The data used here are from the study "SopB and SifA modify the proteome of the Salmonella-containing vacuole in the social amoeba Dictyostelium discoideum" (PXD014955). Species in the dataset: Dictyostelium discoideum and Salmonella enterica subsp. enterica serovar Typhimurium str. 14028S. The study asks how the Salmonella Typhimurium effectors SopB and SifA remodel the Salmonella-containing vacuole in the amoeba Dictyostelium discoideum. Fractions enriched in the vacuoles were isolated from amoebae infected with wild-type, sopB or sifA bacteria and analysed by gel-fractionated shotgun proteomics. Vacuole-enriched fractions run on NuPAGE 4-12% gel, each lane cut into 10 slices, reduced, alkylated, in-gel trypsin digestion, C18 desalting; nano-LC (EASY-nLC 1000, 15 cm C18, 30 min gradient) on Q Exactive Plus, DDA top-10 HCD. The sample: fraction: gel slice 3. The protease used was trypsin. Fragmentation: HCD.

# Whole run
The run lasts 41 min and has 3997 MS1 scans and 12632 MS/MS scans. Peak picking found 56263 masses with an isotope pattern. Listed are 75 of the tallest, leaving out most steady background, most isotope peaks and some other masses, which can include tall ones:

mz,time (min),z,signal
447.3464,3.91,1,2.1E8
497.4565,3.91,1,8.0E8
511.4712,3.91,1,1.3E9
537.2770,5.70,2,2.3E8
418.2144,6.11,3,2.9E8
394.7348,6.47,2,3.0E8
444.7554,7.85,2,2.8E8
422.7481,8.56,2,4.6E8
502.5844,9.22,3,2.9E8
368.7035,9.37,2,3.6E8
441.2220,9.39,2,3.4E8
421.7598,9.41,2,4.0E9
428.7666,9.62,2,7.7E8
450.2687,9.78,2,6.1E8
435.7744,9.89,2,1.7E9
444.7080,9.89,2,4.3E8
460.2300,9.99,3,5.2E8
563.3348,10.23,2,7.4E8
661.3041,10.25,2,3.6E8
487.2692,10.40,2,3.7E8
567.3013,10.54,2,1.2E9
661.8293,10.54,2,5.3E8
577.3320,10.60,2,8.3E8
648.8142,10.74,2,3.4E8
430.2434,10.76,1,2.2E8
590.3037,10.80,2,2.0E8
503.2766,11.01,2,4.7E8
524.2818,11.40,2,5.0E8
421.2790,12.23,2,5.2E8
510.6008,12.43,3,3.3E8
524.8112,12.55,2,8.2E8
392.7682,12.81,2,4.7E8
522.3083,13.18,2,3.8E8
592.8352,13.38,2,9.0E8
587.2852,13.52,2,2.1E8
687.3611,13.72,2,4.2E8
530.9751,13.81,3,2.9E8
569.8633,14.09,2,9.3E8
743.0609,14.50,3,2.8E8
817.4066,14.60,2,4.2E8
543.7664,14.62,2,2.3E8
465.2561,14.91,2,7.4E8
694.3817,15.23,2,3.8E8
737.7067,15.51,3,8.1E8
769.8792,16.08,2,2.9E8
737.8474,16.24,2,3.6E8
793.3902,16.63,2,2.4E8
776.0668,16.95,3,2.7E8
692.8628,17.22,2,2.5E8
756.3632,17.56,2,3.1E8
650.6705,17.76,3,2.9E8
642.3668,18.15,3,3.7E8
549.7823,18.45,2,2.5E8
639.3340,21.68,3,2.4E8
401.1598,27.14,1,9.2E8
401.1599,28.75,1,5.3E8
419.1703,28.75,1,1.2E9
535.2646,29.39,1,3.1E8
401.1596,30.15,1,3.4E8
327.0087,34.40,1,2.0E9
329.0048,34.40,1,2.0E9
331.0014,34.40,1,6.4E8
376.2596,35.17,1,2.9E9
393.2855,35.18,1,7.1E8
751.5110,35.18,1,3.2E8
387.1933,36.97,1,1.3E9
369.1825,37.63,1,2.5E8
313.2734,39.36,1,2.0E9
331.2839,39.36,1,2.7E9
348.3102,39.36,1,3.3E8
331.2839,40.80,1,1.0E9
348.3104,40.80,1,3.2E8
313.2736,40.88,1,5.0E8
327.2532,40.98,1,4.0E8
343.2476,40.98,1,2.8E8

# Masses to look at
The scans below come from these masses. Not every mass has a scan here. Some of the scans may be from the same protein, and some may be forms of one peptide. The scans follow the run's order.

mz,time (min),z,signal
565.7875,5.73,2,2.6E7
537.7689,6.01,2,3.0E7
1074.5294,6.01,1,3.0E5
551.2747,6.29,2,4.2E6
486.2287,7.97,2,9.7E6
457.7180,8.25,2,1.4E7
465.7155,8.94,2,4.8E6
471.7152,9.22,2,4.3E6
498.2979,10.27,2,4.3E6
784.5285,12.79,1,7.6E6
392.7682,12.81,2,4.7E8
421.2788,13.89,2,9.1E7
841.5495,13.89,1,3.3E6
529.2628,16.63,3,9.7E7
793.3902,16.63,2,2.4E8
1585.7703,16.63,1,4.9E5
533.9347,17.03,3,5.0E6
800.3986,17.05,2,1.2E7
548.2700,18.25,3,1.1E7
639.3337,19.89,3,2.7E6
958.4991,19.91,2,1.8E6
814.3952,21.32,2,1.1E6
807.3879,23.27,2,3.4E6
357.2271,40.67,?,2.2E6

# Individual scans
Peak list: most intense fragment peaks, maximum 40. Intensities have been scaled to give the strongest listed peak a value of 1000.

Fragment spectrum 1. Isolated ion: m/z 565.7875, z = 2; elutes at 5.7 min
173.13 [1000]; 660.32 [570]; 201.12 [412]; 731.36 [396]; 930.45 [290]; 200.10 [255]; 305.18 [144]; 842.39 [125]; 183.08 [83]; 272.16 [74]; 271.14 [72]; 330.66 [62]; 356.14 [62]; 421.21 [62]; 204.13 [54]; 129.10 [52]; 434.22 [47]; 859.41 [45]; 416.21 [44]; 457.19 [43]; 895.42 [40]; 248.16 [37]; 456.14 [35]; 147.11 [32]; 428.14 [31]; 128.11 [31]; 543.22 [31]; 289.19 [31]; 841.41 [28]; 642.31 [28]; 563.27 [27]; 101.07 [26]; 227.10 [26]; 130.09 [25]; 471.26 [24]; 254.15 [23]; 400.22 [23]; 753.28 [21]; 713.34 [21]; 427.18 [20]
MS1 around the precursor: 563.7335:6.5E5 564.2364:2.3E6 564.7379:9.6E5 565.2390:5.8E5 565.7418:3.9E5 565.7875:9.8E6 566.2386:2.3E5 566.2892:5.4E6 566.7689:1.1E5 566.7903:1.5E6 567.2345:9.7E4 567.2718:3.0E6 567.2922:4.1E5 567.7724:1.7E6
ID: SIAQAPEE(cam)TK [more likely than not, 70%]
Fragment assignments: [(147.11, "y(1)"), (248.16, "y(2)"), (434.22, "y(3)"), (563.27, "y(4)"), (660.32, "y(5)"), (330.66, "y(5)^2"), (731.36, "y(6)"), (859.41, "y(7)"), (930.45, "y(8)"), (201.12, "b(2)"), (272.16, "b(3)"), (400.22, "b(4)"), (471.26, "b(5)"), (129.10, "y(1)-H2O"), (130.09, "y(1)-NH3"), (416.21, "y(3)-H2O"), (642.31, "y(5)-H2O"), (713.34, "y(6)-H2O"), (841.41, "y(7)-H2O"), (842.39, "y(7)-NH3"), (421.21, "y(7)-H2O^2"), (254.15, "b(3)-H2O"), (173.13, "a(2)"), (200.10, "internal AQ"), (227.10, "internal PE"), (271.14, "internal AQA"), (101.07, "imm Q")]

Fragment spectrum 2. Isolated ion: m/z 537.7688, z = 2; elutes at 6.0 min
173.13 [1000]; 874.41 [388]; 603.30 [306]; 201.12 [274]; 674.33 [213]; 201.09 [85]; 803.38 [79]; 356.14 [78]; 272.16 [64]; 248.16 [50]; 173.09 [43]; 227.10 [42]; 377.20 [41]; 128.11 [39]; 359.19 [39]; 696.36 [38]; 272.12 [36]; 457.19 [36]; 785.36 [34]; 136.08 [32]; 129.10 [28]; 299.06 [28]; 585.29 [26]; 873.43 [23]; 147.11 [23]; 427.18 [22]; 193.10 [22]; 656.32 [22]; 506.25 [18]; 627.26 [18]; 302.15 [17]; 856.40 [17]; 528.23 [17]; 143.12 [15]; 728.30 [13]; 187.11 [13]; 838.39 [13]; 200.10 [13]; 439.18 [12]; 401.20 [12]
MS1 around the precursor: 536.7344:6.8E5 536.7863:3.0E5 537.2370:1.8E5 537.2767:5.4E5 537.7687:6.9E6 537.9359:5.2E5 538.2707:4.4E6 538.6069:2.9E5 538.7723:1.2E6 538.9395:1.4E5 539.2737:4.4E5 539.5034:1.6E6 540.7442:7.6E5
ID: SIAQ(deam)APEETK [almost certain, 99%]
Fragment assignments: [(147.11, "y(1)"), (248.16, "y(2)"), (377.20, "y(3)"), (506.25, "y(4)"), (603.30, "y(5)"), (302.15, "y(5)^2"), (674.33, "y(6)"), (803.38, "y(7)"), (874.41, "y(8)"), (201.12, "b(2)"), (272.16, "b(3)"), (401.20, "b(4)"), (129.10, "y(1)-H2O"), (359.19, "y(3)-H2O"), (585.29, "y(5)-H2O"), (656.32, "y(6)-H2O"), (785.36, "y(7)-H2O"), (856.40, "y(8)-H2O"), (173.13, "a(2)"), (201.09, "internal AQ(deam)"), (227.10, "internal PE"), (272.12, "internal AQ(deam)A"), (356.14, "internal PEE"), (427.18, "internal Q(deam)APE"), (457.19, "internal PEET")]

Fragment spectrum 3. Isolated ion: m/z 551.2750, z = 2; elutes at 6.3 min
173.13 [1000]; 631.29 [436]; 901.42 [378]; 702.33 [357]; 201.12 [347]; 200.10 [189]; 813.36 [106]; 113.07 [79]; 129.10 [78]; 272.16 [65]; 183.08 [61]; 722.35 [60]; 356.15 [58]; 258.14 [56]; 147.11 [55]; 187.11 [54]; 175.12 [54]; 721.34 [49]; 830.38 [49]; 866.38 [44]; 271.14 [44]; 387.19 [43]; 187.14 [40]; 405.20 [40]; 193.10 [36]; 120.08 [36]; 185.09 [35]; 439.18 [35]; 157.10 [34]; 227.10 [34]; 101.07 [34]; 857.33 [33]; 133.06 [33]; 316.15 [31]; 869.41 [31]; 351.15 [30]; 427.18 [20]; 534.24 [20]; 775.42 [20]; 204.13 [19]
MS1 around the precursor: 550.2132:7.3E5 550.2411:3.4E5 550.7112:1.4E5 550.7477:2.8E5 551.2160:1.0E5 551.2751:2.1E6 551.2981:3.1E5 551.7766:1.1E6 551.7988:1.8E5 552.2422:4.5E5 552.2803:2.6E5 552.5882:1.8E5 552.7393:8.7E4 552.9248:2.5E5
Relative to scan 2, this peptide measures about 27.01 Da heavier. The peaks in common include scan 2's b(2), b(3) and y(1). Moved by the same mass: that scan's y(7) to 830.38, y(8) to 901.42.
ID: SIAQAPEET(fo)K [highly likely, 90%]
Fragment assignments: [(147.11, "y(1)"), (405.20, "y(3)"), (534.24, "y(4)"), (631.29, "y(5)"), (316.15, "y(5)^2"), (702.33, "y(6)"), (830.38, "y(7)"), (901.42, "y(8)"), (201.12, "b(2)"), (272.16, "b(3)"), (129.10, "y(1)-H2O"), (258.14, "y(2)-H2O"), (387.19, "y(3)-H2O"), (813.36, "y(7)-NH3"), (173.13, "a(2)"), (200.10, "internal AQ"), (227.10, "internal PE"), (271.14, "internal AQA"), (356.15, "internal PEE"), (427.18, "internal APEE"), (101.07, "imm Q")]

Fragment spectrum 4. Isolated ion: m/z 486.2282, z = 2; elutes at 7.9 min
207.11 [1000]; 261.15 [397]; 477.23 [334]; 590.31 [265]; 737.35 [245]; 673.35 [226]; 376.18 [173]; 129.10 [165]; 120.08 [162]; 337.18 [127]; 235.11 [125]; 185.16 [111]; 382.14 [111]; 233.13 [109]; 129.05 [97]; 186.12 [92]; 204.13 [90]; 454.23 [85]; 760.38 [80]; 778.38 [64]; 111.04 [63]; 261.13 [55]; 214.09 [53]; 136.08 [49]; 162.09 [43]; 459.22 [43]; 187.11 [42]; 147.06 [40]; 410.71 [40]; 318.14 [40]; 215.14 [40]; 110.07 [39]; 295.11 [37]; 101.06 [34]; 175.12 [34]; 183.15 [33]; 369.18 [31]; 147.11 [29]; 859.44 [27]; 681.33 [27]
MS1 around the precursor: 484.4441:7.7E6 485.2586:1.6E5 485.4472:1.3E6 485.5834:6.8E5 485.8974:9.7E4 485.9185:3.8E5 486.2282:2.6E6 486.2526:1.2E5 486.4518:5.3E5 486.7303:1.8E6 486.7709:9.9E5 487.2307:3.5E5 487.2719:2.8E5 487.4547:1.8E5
ID: SFM(ox)ITD(cam)GK [more likely than not, 65%]; else SFM(ox)ITDGK(cam) [less likely, 5%]
Positional isomers that this scan does not fully resolve.
Fragment assignments, taking the likeliest candidate: [(147.11, "y(1)"), (204.13, "y(2)"), (376.18, "y(3)"), (477.23, "y(4)"), (590.31, "y(5)"), (737.35, "y(6)"), (369.18, "y(6)^2"), (235.11, "b(2)"), (382.14, "b(3)"), (129.10, "y(1)-H2O"), (186.12, "y(2)-H2O"), (187.11, "y(2)-NH3"), (459.22, "y(4)-H2O"), (673.35, "y(6)-CH4SO"), (337.18, "y(6)-CH4SO^2"), (318.14, "b(3)-CH4SO"), (207.11, "a(2)"), (454.23, "p-CH4SO^2"), (215.14, "internal IT"), (233.13, "internal M(ox)I-CO"), (261.13, "internal M(ox)I"), (295.11, "internal FM(ox)"), (120.08, "imm F")]

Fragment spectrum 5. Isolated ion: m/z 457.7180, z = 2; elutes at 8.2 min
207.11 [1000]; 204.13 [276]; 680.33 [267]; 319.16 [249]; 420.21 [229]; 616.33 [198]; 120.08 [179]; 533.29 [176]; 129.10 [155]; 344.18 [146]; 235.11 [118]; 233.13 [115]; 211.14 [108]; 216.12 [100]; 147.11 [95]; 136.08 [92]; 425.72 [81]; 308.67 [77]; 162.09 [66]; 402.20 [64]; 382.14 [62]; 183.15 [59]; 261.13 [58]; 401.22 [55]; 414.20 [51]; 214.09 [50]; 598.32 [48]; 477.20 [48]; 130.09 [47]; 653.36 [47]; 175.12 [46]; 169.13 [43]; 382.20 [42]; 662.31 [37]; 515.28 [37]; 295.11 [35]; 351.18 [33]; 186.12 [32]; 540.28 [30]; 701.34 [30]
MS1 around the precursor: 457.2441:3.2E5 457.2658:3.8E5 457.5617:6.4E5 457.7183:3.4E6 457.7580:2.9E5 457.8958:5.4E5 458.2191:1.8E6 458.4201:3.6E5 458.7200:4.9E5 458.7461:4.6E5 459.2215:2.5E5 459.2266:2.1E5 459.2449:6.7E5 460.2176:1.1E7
ID: SFM(ox)ITDGK [almost certain, 99%]
Fragment assignments: [(147.11, "y(1)"), (204.13, "y(2)"), (319.16, "y(3)"), (420.21, "y(4)"), (533.29, "y(5)"), (680.33, "y(6)"), (414.20, "y(7)^2"), (235.11, "b(2)"), (382.14, "b(3)"), (129.10, "y(1)-H2O"), (130.09, "y(1)-NH3"), (186.12, "y(2)-H2O"), (402.20, "y(4)-H2O"), (515.28, "y(5)-H2O"), (616.33, "y(6)-CH4SO"), (662.31, "y(6)-H2O"), (382.20, "y(7)-CH4SO^2"), (207.11, "a(2)"), (425.72, "p-CH4SO^2"), (233.13, "internal M(ox)I-CO"), (261.13, "internal M(ox)I"), (295.11, "internal FM(ox)"), (477.20, "internal M(ox)ITD"), (120.08, "imm F")]

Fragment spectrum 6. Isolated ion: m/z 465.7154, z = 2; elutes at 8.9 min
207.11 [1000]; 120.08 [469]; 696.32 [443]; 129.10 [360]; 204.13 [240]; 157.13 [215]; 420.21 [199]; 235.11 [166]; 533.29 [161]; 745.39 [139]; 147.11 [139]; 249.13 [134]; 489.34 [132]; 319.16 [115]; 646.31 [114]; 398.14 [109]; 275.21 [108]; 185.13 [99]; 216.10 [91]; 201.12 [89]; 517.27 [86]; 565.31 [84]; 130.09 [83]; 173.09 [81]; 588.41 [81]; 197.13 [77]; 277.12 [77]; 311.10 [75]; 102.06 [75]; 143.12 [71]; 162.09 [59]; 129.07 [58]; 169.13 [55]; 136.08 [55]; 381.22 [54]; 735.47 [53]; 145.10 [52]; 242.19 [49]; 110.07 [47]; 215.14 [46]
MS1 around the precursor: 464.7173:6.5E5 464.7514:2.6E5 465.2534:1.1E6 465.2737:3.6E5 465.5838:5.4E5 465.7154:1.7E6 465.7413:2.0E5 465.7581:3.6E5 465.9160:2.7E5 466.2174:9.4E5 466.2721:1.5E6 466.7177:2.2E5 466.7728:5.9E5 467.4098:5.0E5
Relative to scan 5, this peptide measures about 15.99 Da heavier. Shared peaks include that scan's b(2), y(1), y(2), y(3), y(4) and y(5). Moved by the same mass: that scan's b(3) to 398.14, y(6) to 696.32.
ID: SFM(diox)ITDGK [highly likely, 90%]
Fragment assignments: [(147.11, "y(1)"), (204.13, "y(2)"), (319.16, "y(3)"), (420.21, "y(4)"), (533.29, "y(5)"), (696.32, "y(6)"), (235.11, "b(2)"), (398.14, "b(3)"), (129.10, "y(1)-H2O"), (130.09, "y(1)-NH3"), (207.11, "a(2)"), (197.13, "internal IT-H2O"), (215.14, "internal IT"), (249.13, "internal M(diox)I-CO"), (277.12, "internal M(diox)I"), (311.10, "internal FM(diox)"), (120.08, "imm F")]

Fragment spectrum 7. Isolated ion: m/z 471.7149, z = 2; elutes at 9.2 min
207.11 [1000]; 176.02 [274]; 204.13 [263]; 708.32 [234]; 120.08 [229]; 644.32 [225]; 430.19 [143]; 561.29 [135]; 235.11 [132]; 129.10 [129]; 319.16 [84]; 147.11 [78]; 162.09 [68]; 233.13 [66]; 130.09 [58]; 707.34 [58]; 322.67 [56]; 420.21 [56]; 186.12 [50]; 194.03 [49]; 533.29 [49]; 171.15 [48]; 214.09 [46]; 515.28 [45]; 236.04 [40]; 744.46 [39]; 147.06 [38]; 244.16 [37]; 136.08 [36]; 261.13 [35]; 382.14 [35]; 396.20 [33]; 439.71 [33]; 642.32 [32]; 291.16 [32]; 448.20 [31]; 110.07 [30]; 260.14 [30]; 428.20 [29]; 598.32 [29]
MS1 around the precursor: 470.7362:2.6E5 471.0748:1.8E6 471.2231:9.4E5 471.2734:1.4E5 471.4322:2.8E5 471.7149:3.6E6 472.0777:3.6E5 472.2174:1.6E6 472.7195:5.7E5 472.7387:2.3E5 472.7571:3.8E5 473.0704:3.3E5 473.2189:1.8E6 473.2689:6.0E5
Against scan 5, the neutral mass is about 27.99 Da heavier. Shared peaks include scan 5's b(2), b(3), y(1), y(2) and y(3). Moved by the same mass, divided by the ion's charge: that scan's y(4) to 448.20, y(5) to 561.29, y(6) to 708.32, y(7)^2 to 428.20.
ID: SFM(ox)IT(fo)DGK [highly likely, 85%]
Fragment assignments: [(147.11, "y(1)"), (204.13, "y(2)"), (319.16, "y(3)"), (448.20, "y(4)"), (561.29, "y(5)"), (708.32, "y(6)"), (428.20, "y(7)^2"), (235.11, "b(2)"), (382.14, "b(3)"), (129.10, "y(1)-H2O"), (130.09, "y(1)-NH3"), (186.12, "y(2)-H2O"), (430.19, "y(4)-H2O"), (644.32, "y(6)-CH4SO"), (396.20, "y(7)-CH4SO^2"), (207.11, "a(2)"), (439.71, "p-CH4SO^2"), (233.13, "internal M(ox)I-CO"), (261.13, "internal M(ox)I"), (120.08, "imm F")]

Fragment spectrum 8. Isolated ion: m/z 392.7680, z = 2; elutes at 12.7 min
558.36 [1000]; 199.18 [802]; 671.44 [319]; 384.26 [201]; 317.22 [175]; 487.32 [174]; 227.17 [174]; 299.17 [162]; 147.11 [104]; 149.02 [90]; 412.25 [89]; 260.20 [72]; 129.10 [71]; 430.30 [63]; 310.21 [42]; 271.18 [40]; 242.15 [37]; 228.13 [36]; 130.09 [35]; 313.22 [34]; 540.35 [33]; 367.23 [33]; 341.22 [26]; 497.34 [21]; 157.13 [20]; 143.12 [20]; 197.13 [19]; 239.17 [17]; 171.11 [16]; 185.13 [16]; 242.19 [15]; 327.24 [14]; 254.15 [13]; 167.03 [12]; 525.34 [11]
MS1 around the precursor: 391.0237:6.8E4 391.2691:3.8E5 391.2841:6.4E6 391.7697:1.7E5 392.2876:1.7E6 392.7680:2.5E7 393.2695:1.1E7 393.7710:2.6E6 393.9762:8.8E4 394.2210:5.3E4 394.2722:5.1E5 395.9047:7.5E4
ID: LLAGLGLK [almost certain, 99%]
Fragment assignments: [(147.11, "y(1)"), (260.20, "y(2)"), (317.22, "y(3)"), (430.30, "y(4)"), (487.32, "y(5)"), (558.36, "y(6)"), (671.44, "y(7)"), (227.17, "b(2)"), (525.34, "b(6)"), (129.10, "y(1)-H2O"), (130.09, "y(1)-NH3"), (242.19, "y(2)-H2O"), (199.18, "a(2)"), (497.34, "a(6)"), (143.12, "internal GL-CO"), (157.13, "internal LA-CO"), (171.11, "internal GL"), (185.13, "internal LA"), (228.13, "internal GLG"), (242.15, "internal LAG"), (299.17, "internal AGLG"), (341.22, "internal GLGL")]

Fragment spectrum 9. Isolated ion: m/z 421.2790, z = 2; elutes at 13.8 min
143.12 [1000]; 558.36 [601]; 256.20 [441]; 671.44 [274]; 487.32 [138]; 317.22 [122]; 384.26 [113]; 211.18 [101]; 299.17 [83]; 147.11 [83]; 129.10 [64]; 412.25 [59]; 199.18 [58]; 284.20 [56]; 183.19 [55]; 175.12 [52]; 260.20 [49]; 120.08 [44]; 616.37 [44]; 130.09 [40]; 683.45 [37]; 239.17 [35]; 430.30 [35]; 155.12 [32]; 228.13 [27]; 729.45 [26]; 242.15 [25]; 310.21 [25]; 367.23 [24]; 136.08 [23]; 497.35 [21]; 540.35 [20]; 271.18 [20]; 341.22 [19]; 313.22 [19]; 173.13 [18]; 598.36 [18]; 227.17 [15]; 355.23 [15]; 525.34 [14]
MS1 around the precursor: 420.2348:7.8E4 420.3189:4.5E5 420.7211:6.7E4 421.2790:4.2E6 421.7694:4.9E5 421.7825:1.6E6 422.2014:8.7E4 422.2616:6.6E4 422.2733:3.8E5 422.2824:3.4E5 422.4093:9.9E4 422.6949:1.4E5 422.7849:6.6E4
Compared with scan 8, the neutral mass is about 57.02 Da heavier. Shared peaks include scan 8's y(1), y(2), y(3), y(4), y(5), y(6) and y(7). Shifted by that mass: scan 8's b(2) to 284.20.
ID: (cam)-LLAGLGLK [highly likely, 85%]
Fragment assignments: [(147.11, "y(1)"), (260.20, "y(2)"), (317.22, "y(3)"), (430.30, "y(4)"), (487.32, "y(5)"), (558.36, "y(6)"), (671.44, "y(7)"), (284.20, "b(2)"), (355.23, "b(3)"), (412.25, "b(4)"), (525.34, "b(5)"), (129.10, "y(1)-H2O"), (130.09, "y(1)-NH3"), (143.12, "a(1)"), (256.20, "a(2)"), (384.26, "a(4)"), (497.35, "a(5)"), (228.13, "internal GLG"), (242.15, "internal LAG"), (299.17, "internal AGLG"), (341.22, "internal GLGL")]

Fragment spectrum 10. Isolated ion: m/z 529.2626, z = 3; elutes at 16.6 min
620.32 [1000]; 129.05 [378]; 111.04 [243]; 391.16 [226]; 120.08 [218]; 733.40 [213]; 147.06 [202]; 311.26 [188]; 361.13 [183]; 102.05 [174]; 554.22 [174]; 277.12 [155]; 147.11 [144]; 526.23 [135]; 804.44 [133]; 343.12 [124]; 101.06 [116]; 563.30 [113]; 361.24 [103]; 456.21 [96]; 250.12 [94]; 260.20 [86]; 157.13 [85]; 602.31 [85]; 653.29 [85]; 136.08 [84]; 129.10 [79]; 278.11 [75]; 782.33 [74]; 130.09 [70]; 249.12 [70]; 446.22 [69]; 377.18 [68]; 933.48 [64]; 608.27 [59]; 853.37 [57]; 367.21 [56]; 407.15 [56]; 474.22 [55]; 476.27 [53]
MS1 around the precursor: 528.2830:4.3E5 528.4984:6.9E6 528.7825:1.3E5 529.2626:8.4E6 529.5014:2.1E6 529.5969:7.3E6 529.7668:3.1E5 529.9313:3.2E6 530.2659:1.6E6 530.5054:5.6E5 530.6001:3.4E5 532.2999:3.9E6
ID: FENYVEALGSDTIK [almost certain, 99%]
Fragment assignments: [(147.11, "y(1)"), (260.20, "y(2)"), (361.24, "y(3)"), (476.27, "y(4)"), (563.30, "y(5)"), (620.32, "y(6)"), (733.40, "y(7)"), (367.21, "y(7)^2"), (804.44, "y(8)"), (933.48, "y(9)"), (277.12, "b(2)"), (391.16, "b(3)"), (554.22, "b(4)"), (653.29, "b(5)"), (782.33, "b(6)"), (853.37, "b(7)"), (129.10, "y(1)-H2O"), (130.09, "y(1)-NH3"), (602.31, "y(6)-H2O"), (249.12, "a(2)"), (526.23, "a(4)"), (250.12, "internal NY-CO"), (278.11, "internal NY"), (361.13, "internal GSDT"), (377.18, "internal NYV"), (407.15, "internal ENY"), (102.05, "imm E"), (120.08, "imm F"), (136.08, "imm Y")]

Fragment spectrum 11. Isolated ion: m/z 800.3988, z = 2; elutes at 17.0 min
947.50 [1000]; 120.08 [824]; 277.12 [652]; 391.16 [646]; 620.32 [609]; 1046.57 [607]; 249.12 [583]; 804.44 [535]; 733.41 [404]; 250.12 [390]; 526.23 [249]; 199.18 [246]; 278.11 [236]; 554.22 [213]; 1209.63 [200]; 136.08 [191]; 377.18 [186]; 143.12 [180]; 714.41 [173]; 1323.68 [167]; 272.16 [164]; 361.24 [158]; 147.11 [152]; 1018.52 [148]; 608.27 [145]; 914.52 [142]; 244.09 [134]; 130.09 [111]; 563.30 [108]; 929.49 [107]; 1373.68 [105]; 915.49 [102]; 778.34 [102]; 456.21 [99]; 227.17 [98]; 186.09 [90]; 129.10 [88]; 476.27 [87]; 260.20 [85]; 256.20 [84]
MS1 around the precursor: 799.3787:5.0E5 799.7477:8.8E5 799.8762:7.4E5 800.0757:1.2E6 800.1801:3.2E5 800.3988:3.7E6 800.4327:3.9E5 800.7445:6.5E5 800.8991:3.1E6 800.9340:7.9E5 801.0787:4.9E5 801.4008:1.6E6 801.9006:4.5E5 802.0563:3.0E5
Against scan 10, the neutral mass is about 14.02 Da heavier. Recurring here: scan 10's y(1), y(2), y(3), y(4), y(5), y(6), y(7) and y(8). Moved by the same mass: that scan's y(9) to 947.50.
ID: FENYVE(me)ALGSDTIK [highly likely, 90%]
Fragment assignments: [(147.11, "y(1)"), (260.20, "y(2)"), (361.24, "y(3)"), (476.27, "y(4)"), (563.30, "y(5)"), (620.32, "y(6)"), (733.41, "y(7)"), (804.44, "y(8)"), (947.50, "y(9)"), (1046.57, "y(10)"), (1209.63, "y(11)"), (1323.68, "y(12)"), (277.12, "b(2)"), (391.16, "b(3)"), (554.22, "b(4)"), (129.10, "y(1)-H2O"), (130.09, "y(1)-NH3"), (929.49, "y(9)-H2O"), (778.34, "b(6)-H2O"), (249.12, "a(2)"), (526.23, "a(4)"), (244.09, "internal EN"), (250.12, "internal NY-CO"), (278.11, "internal NY"), (377.18, "internal NYV"), (120.08, "imm F"), (136.08, "imm Y")]

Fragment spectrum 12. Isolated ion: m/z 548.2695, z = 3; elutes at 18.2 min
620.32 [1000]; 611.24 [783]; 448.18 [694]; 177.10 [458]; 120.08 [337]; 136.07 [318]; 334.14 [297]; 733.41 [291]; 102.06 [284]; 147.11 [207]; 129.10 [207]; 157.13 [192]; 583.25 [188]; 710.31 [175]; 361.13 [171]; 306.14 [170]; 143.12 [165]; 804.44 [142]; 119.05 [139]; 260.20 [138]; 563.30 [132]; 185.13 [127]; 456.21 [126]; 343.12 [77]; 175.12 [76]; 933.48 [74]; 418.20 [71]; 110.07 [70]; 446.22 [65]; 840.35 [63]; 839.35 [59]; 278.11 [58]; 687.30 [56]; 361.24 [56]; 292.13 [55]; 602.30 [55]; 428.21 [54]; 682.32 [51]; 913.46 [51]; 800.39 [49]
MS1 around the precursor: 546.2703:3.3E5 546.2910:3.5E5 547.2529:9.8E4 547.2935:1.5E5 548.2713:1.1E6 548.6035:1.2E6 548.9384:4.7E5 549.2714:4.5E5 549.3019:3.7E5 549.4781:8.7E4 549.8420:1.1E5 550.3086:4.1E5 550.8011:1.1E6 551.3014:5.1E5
Relative to scan 10, the neutral mass is about 57.02 Da heavier. Recurring here: that scan's y(1), y(2), y(3), y(5), y(6), y(7), y(8) and y(9). Shifted by that mass: scan 10's b(2) to 334.14, b(3) to 448.18, b(4) to 611.24, b(5) to 710.31, b(6) to 839.35.
ID: (cam)-FENYVEALGSDTIK [more likely than not, 70%]
Fragment assignments: [(147.11, "y(1)"), (260.20, "y(2)"), (361.24, "y(3)"), (563.30, "y(5)"), (620.32, "y(6)"), (733.41, "y(7)"), (804.44, "y(8)"), (933.48, "y(9)"), (334.14, "b(2)"), (448.18, "b(3)"), (611.24, "b(4)"), (710.31, "b(5)"), (839.35, "b(6)"), (129.10, "y(1)-H2O"), (177.10, "a(1)"), (306.14, "a(2)"), (583.25, "a(4)"), (682.32, "a(5)"), (157.13, "internal AL-CO"), (185.13, "internal AL"), (278.11, "internal NY"), (361.13, "internal GSDT"), (102.06, "imm E"), (120.08, "imm F"), (136.07, "imm Y"), (840.35, "b(6) 13C")]

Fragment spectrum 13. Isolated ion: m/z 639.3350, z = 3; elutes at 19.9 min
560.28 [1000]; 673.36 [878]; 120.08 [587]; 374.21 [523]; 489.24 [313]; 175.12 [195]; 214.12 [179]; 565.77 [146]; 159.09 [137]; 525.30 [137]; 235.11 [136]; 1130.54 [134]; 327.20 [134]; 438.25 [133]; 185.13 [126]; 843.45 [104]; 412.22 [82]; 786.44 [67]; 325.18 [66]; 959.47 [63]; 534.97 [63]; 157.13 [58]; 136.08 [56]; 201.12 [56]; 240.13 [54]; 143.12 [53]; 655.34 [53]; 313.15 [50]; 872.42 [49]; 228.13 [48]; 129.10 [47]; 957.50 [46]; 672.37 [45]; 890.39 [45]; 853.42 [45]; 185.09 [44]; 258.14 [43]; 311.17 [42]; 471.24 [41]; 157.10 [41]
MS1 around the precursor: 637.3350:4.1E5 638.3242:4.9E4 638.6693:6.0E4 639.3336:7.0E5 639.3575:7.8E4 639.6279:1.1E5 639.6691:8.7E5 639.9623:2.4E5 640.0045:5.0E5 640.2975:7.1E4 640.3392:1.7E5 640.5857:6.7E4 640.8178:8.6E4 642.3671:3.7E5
ID: SPLNLFDTANGLIADAQR [almost certain, 99%]
Fragment assignments: [(175.12, "y(1)"), (374.21, "y(3)"), (489.24, "y(4)"), (560.28, "y(5)"), (673.36, "y(6)"), (786.44, "y(7)"), (843.45, "y(8)"), (957.50, "y(9)"), (185.09, "b(2)"), (412.22, "b(4)"), (525.30, "b(5)"), (672.37, "b(6)"), (959.47, "b(9)"), (1130.54, "b(11)"), (471.24, "y(4)-H2O"), (655.34, "b(6)-NH3"), (157.10, "a(2)"), (157.13, "internal IA-CO"), (185.13, "internal IA"), (228.13, "internal LN"), (325.18, "internal PLN"), (120.08, "imm F")]

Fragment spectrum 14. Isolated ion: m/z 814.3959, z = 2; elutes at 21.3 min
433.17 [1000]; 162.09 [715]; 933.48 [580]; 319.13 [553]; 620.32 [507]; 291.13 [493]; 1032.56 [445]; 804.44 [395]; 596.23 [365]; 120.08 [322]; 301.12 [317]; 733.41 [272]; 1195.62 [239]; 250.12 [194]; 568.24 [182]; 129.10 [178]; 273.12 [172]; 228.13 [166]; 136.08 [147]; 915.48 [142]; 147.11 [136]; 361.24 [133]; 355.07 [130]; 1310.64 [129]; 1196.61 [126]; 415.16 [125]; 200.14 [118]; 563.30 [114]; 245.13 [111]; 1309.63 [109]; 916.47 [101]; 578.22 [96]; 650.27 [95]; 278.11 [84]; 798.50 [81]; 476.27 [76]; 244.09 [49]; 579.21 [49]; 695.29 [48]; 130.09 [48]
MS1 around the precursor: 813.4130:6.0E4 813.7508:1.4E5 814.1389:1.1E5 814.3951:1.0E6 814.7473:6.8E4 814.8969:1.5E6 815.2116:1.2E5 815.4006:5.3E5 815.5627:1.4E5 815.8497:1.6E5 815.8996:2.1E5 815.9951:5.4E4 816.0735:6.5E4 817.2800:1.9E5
Against scan 10, the neutral mass is about 42.01 Da heavier. Shared peaks include scan 10's y(1), y(3), y(4), y(5), y(6), y(7), y(8) and y(9). Shifted by that mass: that scan's b(2) to 319.13, b(3) to 433.17, b(4) to 596.23, b(5) to 695.29.
ID: (ac)-FENYVEALGSDTIK [more likely than not, 70%]
Fragment assignments: [(147.11, "y(1)"), (361.24, "y(3)"), (476.27, "y(4)"), (563.30, "y(5)"), (620.32, "y(6)"), (733.41, "y(7)"), (804.44, "y(8)"), (933.48, "y(9)"), (1032.56, "y(10)"), (1195.62, "y(11)"), (319.13, "b(2)"), (433.17, "b(3)"), (596.23, "b(4)"), (695.29, "b(5)"), (129.10, "y(1)-H2O"), (130.09, "y(1)-NH3"), (915.48, "y(9)-H2O"), (916.47, "y(9)-NH3"), (301.12, "b(2)-H2O"), (415.16, "b(3)-H2O"), (578.22, "b(4)-H2O"), (162.09, "a(1)"), (291.13, "a(2)"), (568.24, "a(4)"), (244.09, "internal EN"), (250.12, "internal NY-CO"), (278.11, "internal NY"), (120.08, "imm F"), (136.08, "imm Y")]

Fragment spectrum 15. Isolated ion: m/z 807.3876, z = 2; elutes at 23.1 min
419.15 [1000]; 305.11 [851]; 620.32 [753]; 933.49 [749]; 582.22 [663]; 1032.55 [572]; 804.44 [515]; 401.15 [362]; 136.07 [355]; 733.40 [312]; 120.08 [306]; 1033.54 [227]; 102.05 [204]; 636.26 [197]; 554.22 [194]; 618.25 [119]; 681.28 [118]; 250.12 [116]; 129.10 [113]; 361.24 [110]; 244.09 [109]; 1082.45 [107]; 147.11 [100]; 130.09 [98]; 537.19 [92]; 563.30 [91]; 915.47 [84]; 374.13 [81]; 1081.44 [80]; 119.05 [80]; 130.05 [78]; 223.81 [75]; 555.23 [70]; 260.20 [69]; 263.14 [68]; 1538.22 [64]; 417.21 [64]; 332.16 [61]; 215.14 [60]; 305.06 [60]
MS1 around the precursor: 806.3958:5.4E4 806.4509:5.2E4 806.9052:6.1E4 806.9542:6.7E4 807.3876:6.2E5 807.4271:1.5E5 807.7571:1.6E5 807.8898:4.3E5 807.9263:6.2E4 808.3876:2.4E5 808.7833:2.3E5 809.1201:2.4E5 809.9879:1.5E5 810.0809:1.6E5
Against scan 10, the neutral mass is about 27.99 Da heavier. The peaks in common include that scan's y(1), y(2), y(3), y(5), y(6), y(7), y(8) and y(9). Shifted by that mass: that scan's b(2) to 305.11, b(3) to 419.15, b(4) to 582.22, b(5) to 681.28.
ID: (fo)-FENYVEALGSDTIK [highly likely, 90%]
Fragment assignments: [(147.11, "y(1)"), (260.20, "y(2)"), (361.24, "y(3)"), (563.30, "y(5)"), (620.32, "y(6)"), (733.40, "y(7)"), (804.44, "y(8)"), (933.49, "y(9)"), (1032.55, "y(10)"), (305.11, "b(2)"), (419.15, "b(3)"), (582.22, "b(4)"), (681.28, "b(5)"), (129.10, "y(1)-H2O"), (130.09, "y(1)-NH3"), (915.47, "y(9)-H2O"), (401.15, "b(3)-H2O"), (554.22, "a(4)"), (215.14, "internal TI"), (244.09, "internal EN"), (263.14, "internal YV"), (102.05, "imm E"), (120.08, "imm F"), (136.07, "imm Y")]

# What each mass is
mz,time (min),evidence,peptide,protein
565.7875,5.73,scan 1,SIAQAPEE(cam)TK (uncertain),"mvpB, if the peptide is right"
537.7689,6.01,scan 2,SIAQ(deam)APEETK,mvpB
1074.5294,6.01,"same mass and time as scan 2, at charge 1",SIAQ(deam)APEETK,mvpB
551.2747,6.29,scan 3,SIAQAPEET(fo)K,mvpB
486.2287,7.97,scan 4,SFM(ox)ITD(cam)GK (uncertain),"mvpB (or a close relative), if the peptide is right"
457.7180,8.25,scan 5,SFM(ox)ITDGK,mvpB (or a close relative)
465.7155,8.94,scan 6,SFM(diox)ITDGK,mvpB (or a close relative)
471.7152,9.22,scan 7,SFM(ox)IT(fo)DGK,mvpB (or a close relative)
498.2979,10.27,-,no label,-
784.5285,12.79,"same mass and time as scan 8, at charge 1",LLAGLGLK,mvpB
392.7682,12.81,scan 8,LLAGLGLK,mvpB
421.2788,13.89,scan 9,(cam)-LLAGLGLK,mvpB
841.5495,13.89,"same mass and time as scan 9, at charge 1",(cam)-LLAGLGLK,mvpB
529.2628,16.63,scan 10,FENYVEALGSDTIK,mvpB
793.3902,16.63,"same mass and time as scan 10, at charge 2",FENYVEALGSDTIK,mvpB
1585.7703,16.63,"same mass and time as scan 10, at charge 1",FENYVEALGSDTIK,mvpB
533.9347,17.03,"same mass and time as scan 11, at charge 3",FENYVE(me)ALGSDTIK,mvpB
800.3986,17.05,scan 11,FENYVE(me)ALGSDTIK,mvpB
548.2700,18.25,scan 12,(cam)-FENYVEALGSDTIK (uncertain),"mvpB, if the peptide is right"
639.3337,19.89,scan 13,SPLNLFDTANGLIADAQR,mvpB
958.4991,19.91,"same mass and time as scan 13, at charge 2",SPLNLFDTANGLIADAQR,mvpB
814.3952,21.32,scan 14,(ac)-FENYVEALGSDTIK (uncertain),"mvpB, if the peptide is right"
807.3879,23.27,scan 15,(fo)-FENYVEALGSDTIK,mvpB
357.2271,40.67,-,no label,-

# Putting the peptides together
- Scans 2, 3, 5, 6, 7, 8, 9, 10, 11, 13 and 15: 5 peptides of Major vault protein beta (mvpB, P54659). These scans cover residues 781-804 and 807-840 of its 846 residues. 1 of the peptides could also come from a close relative. Scans 1, 4, 12 and 14 may belong here too.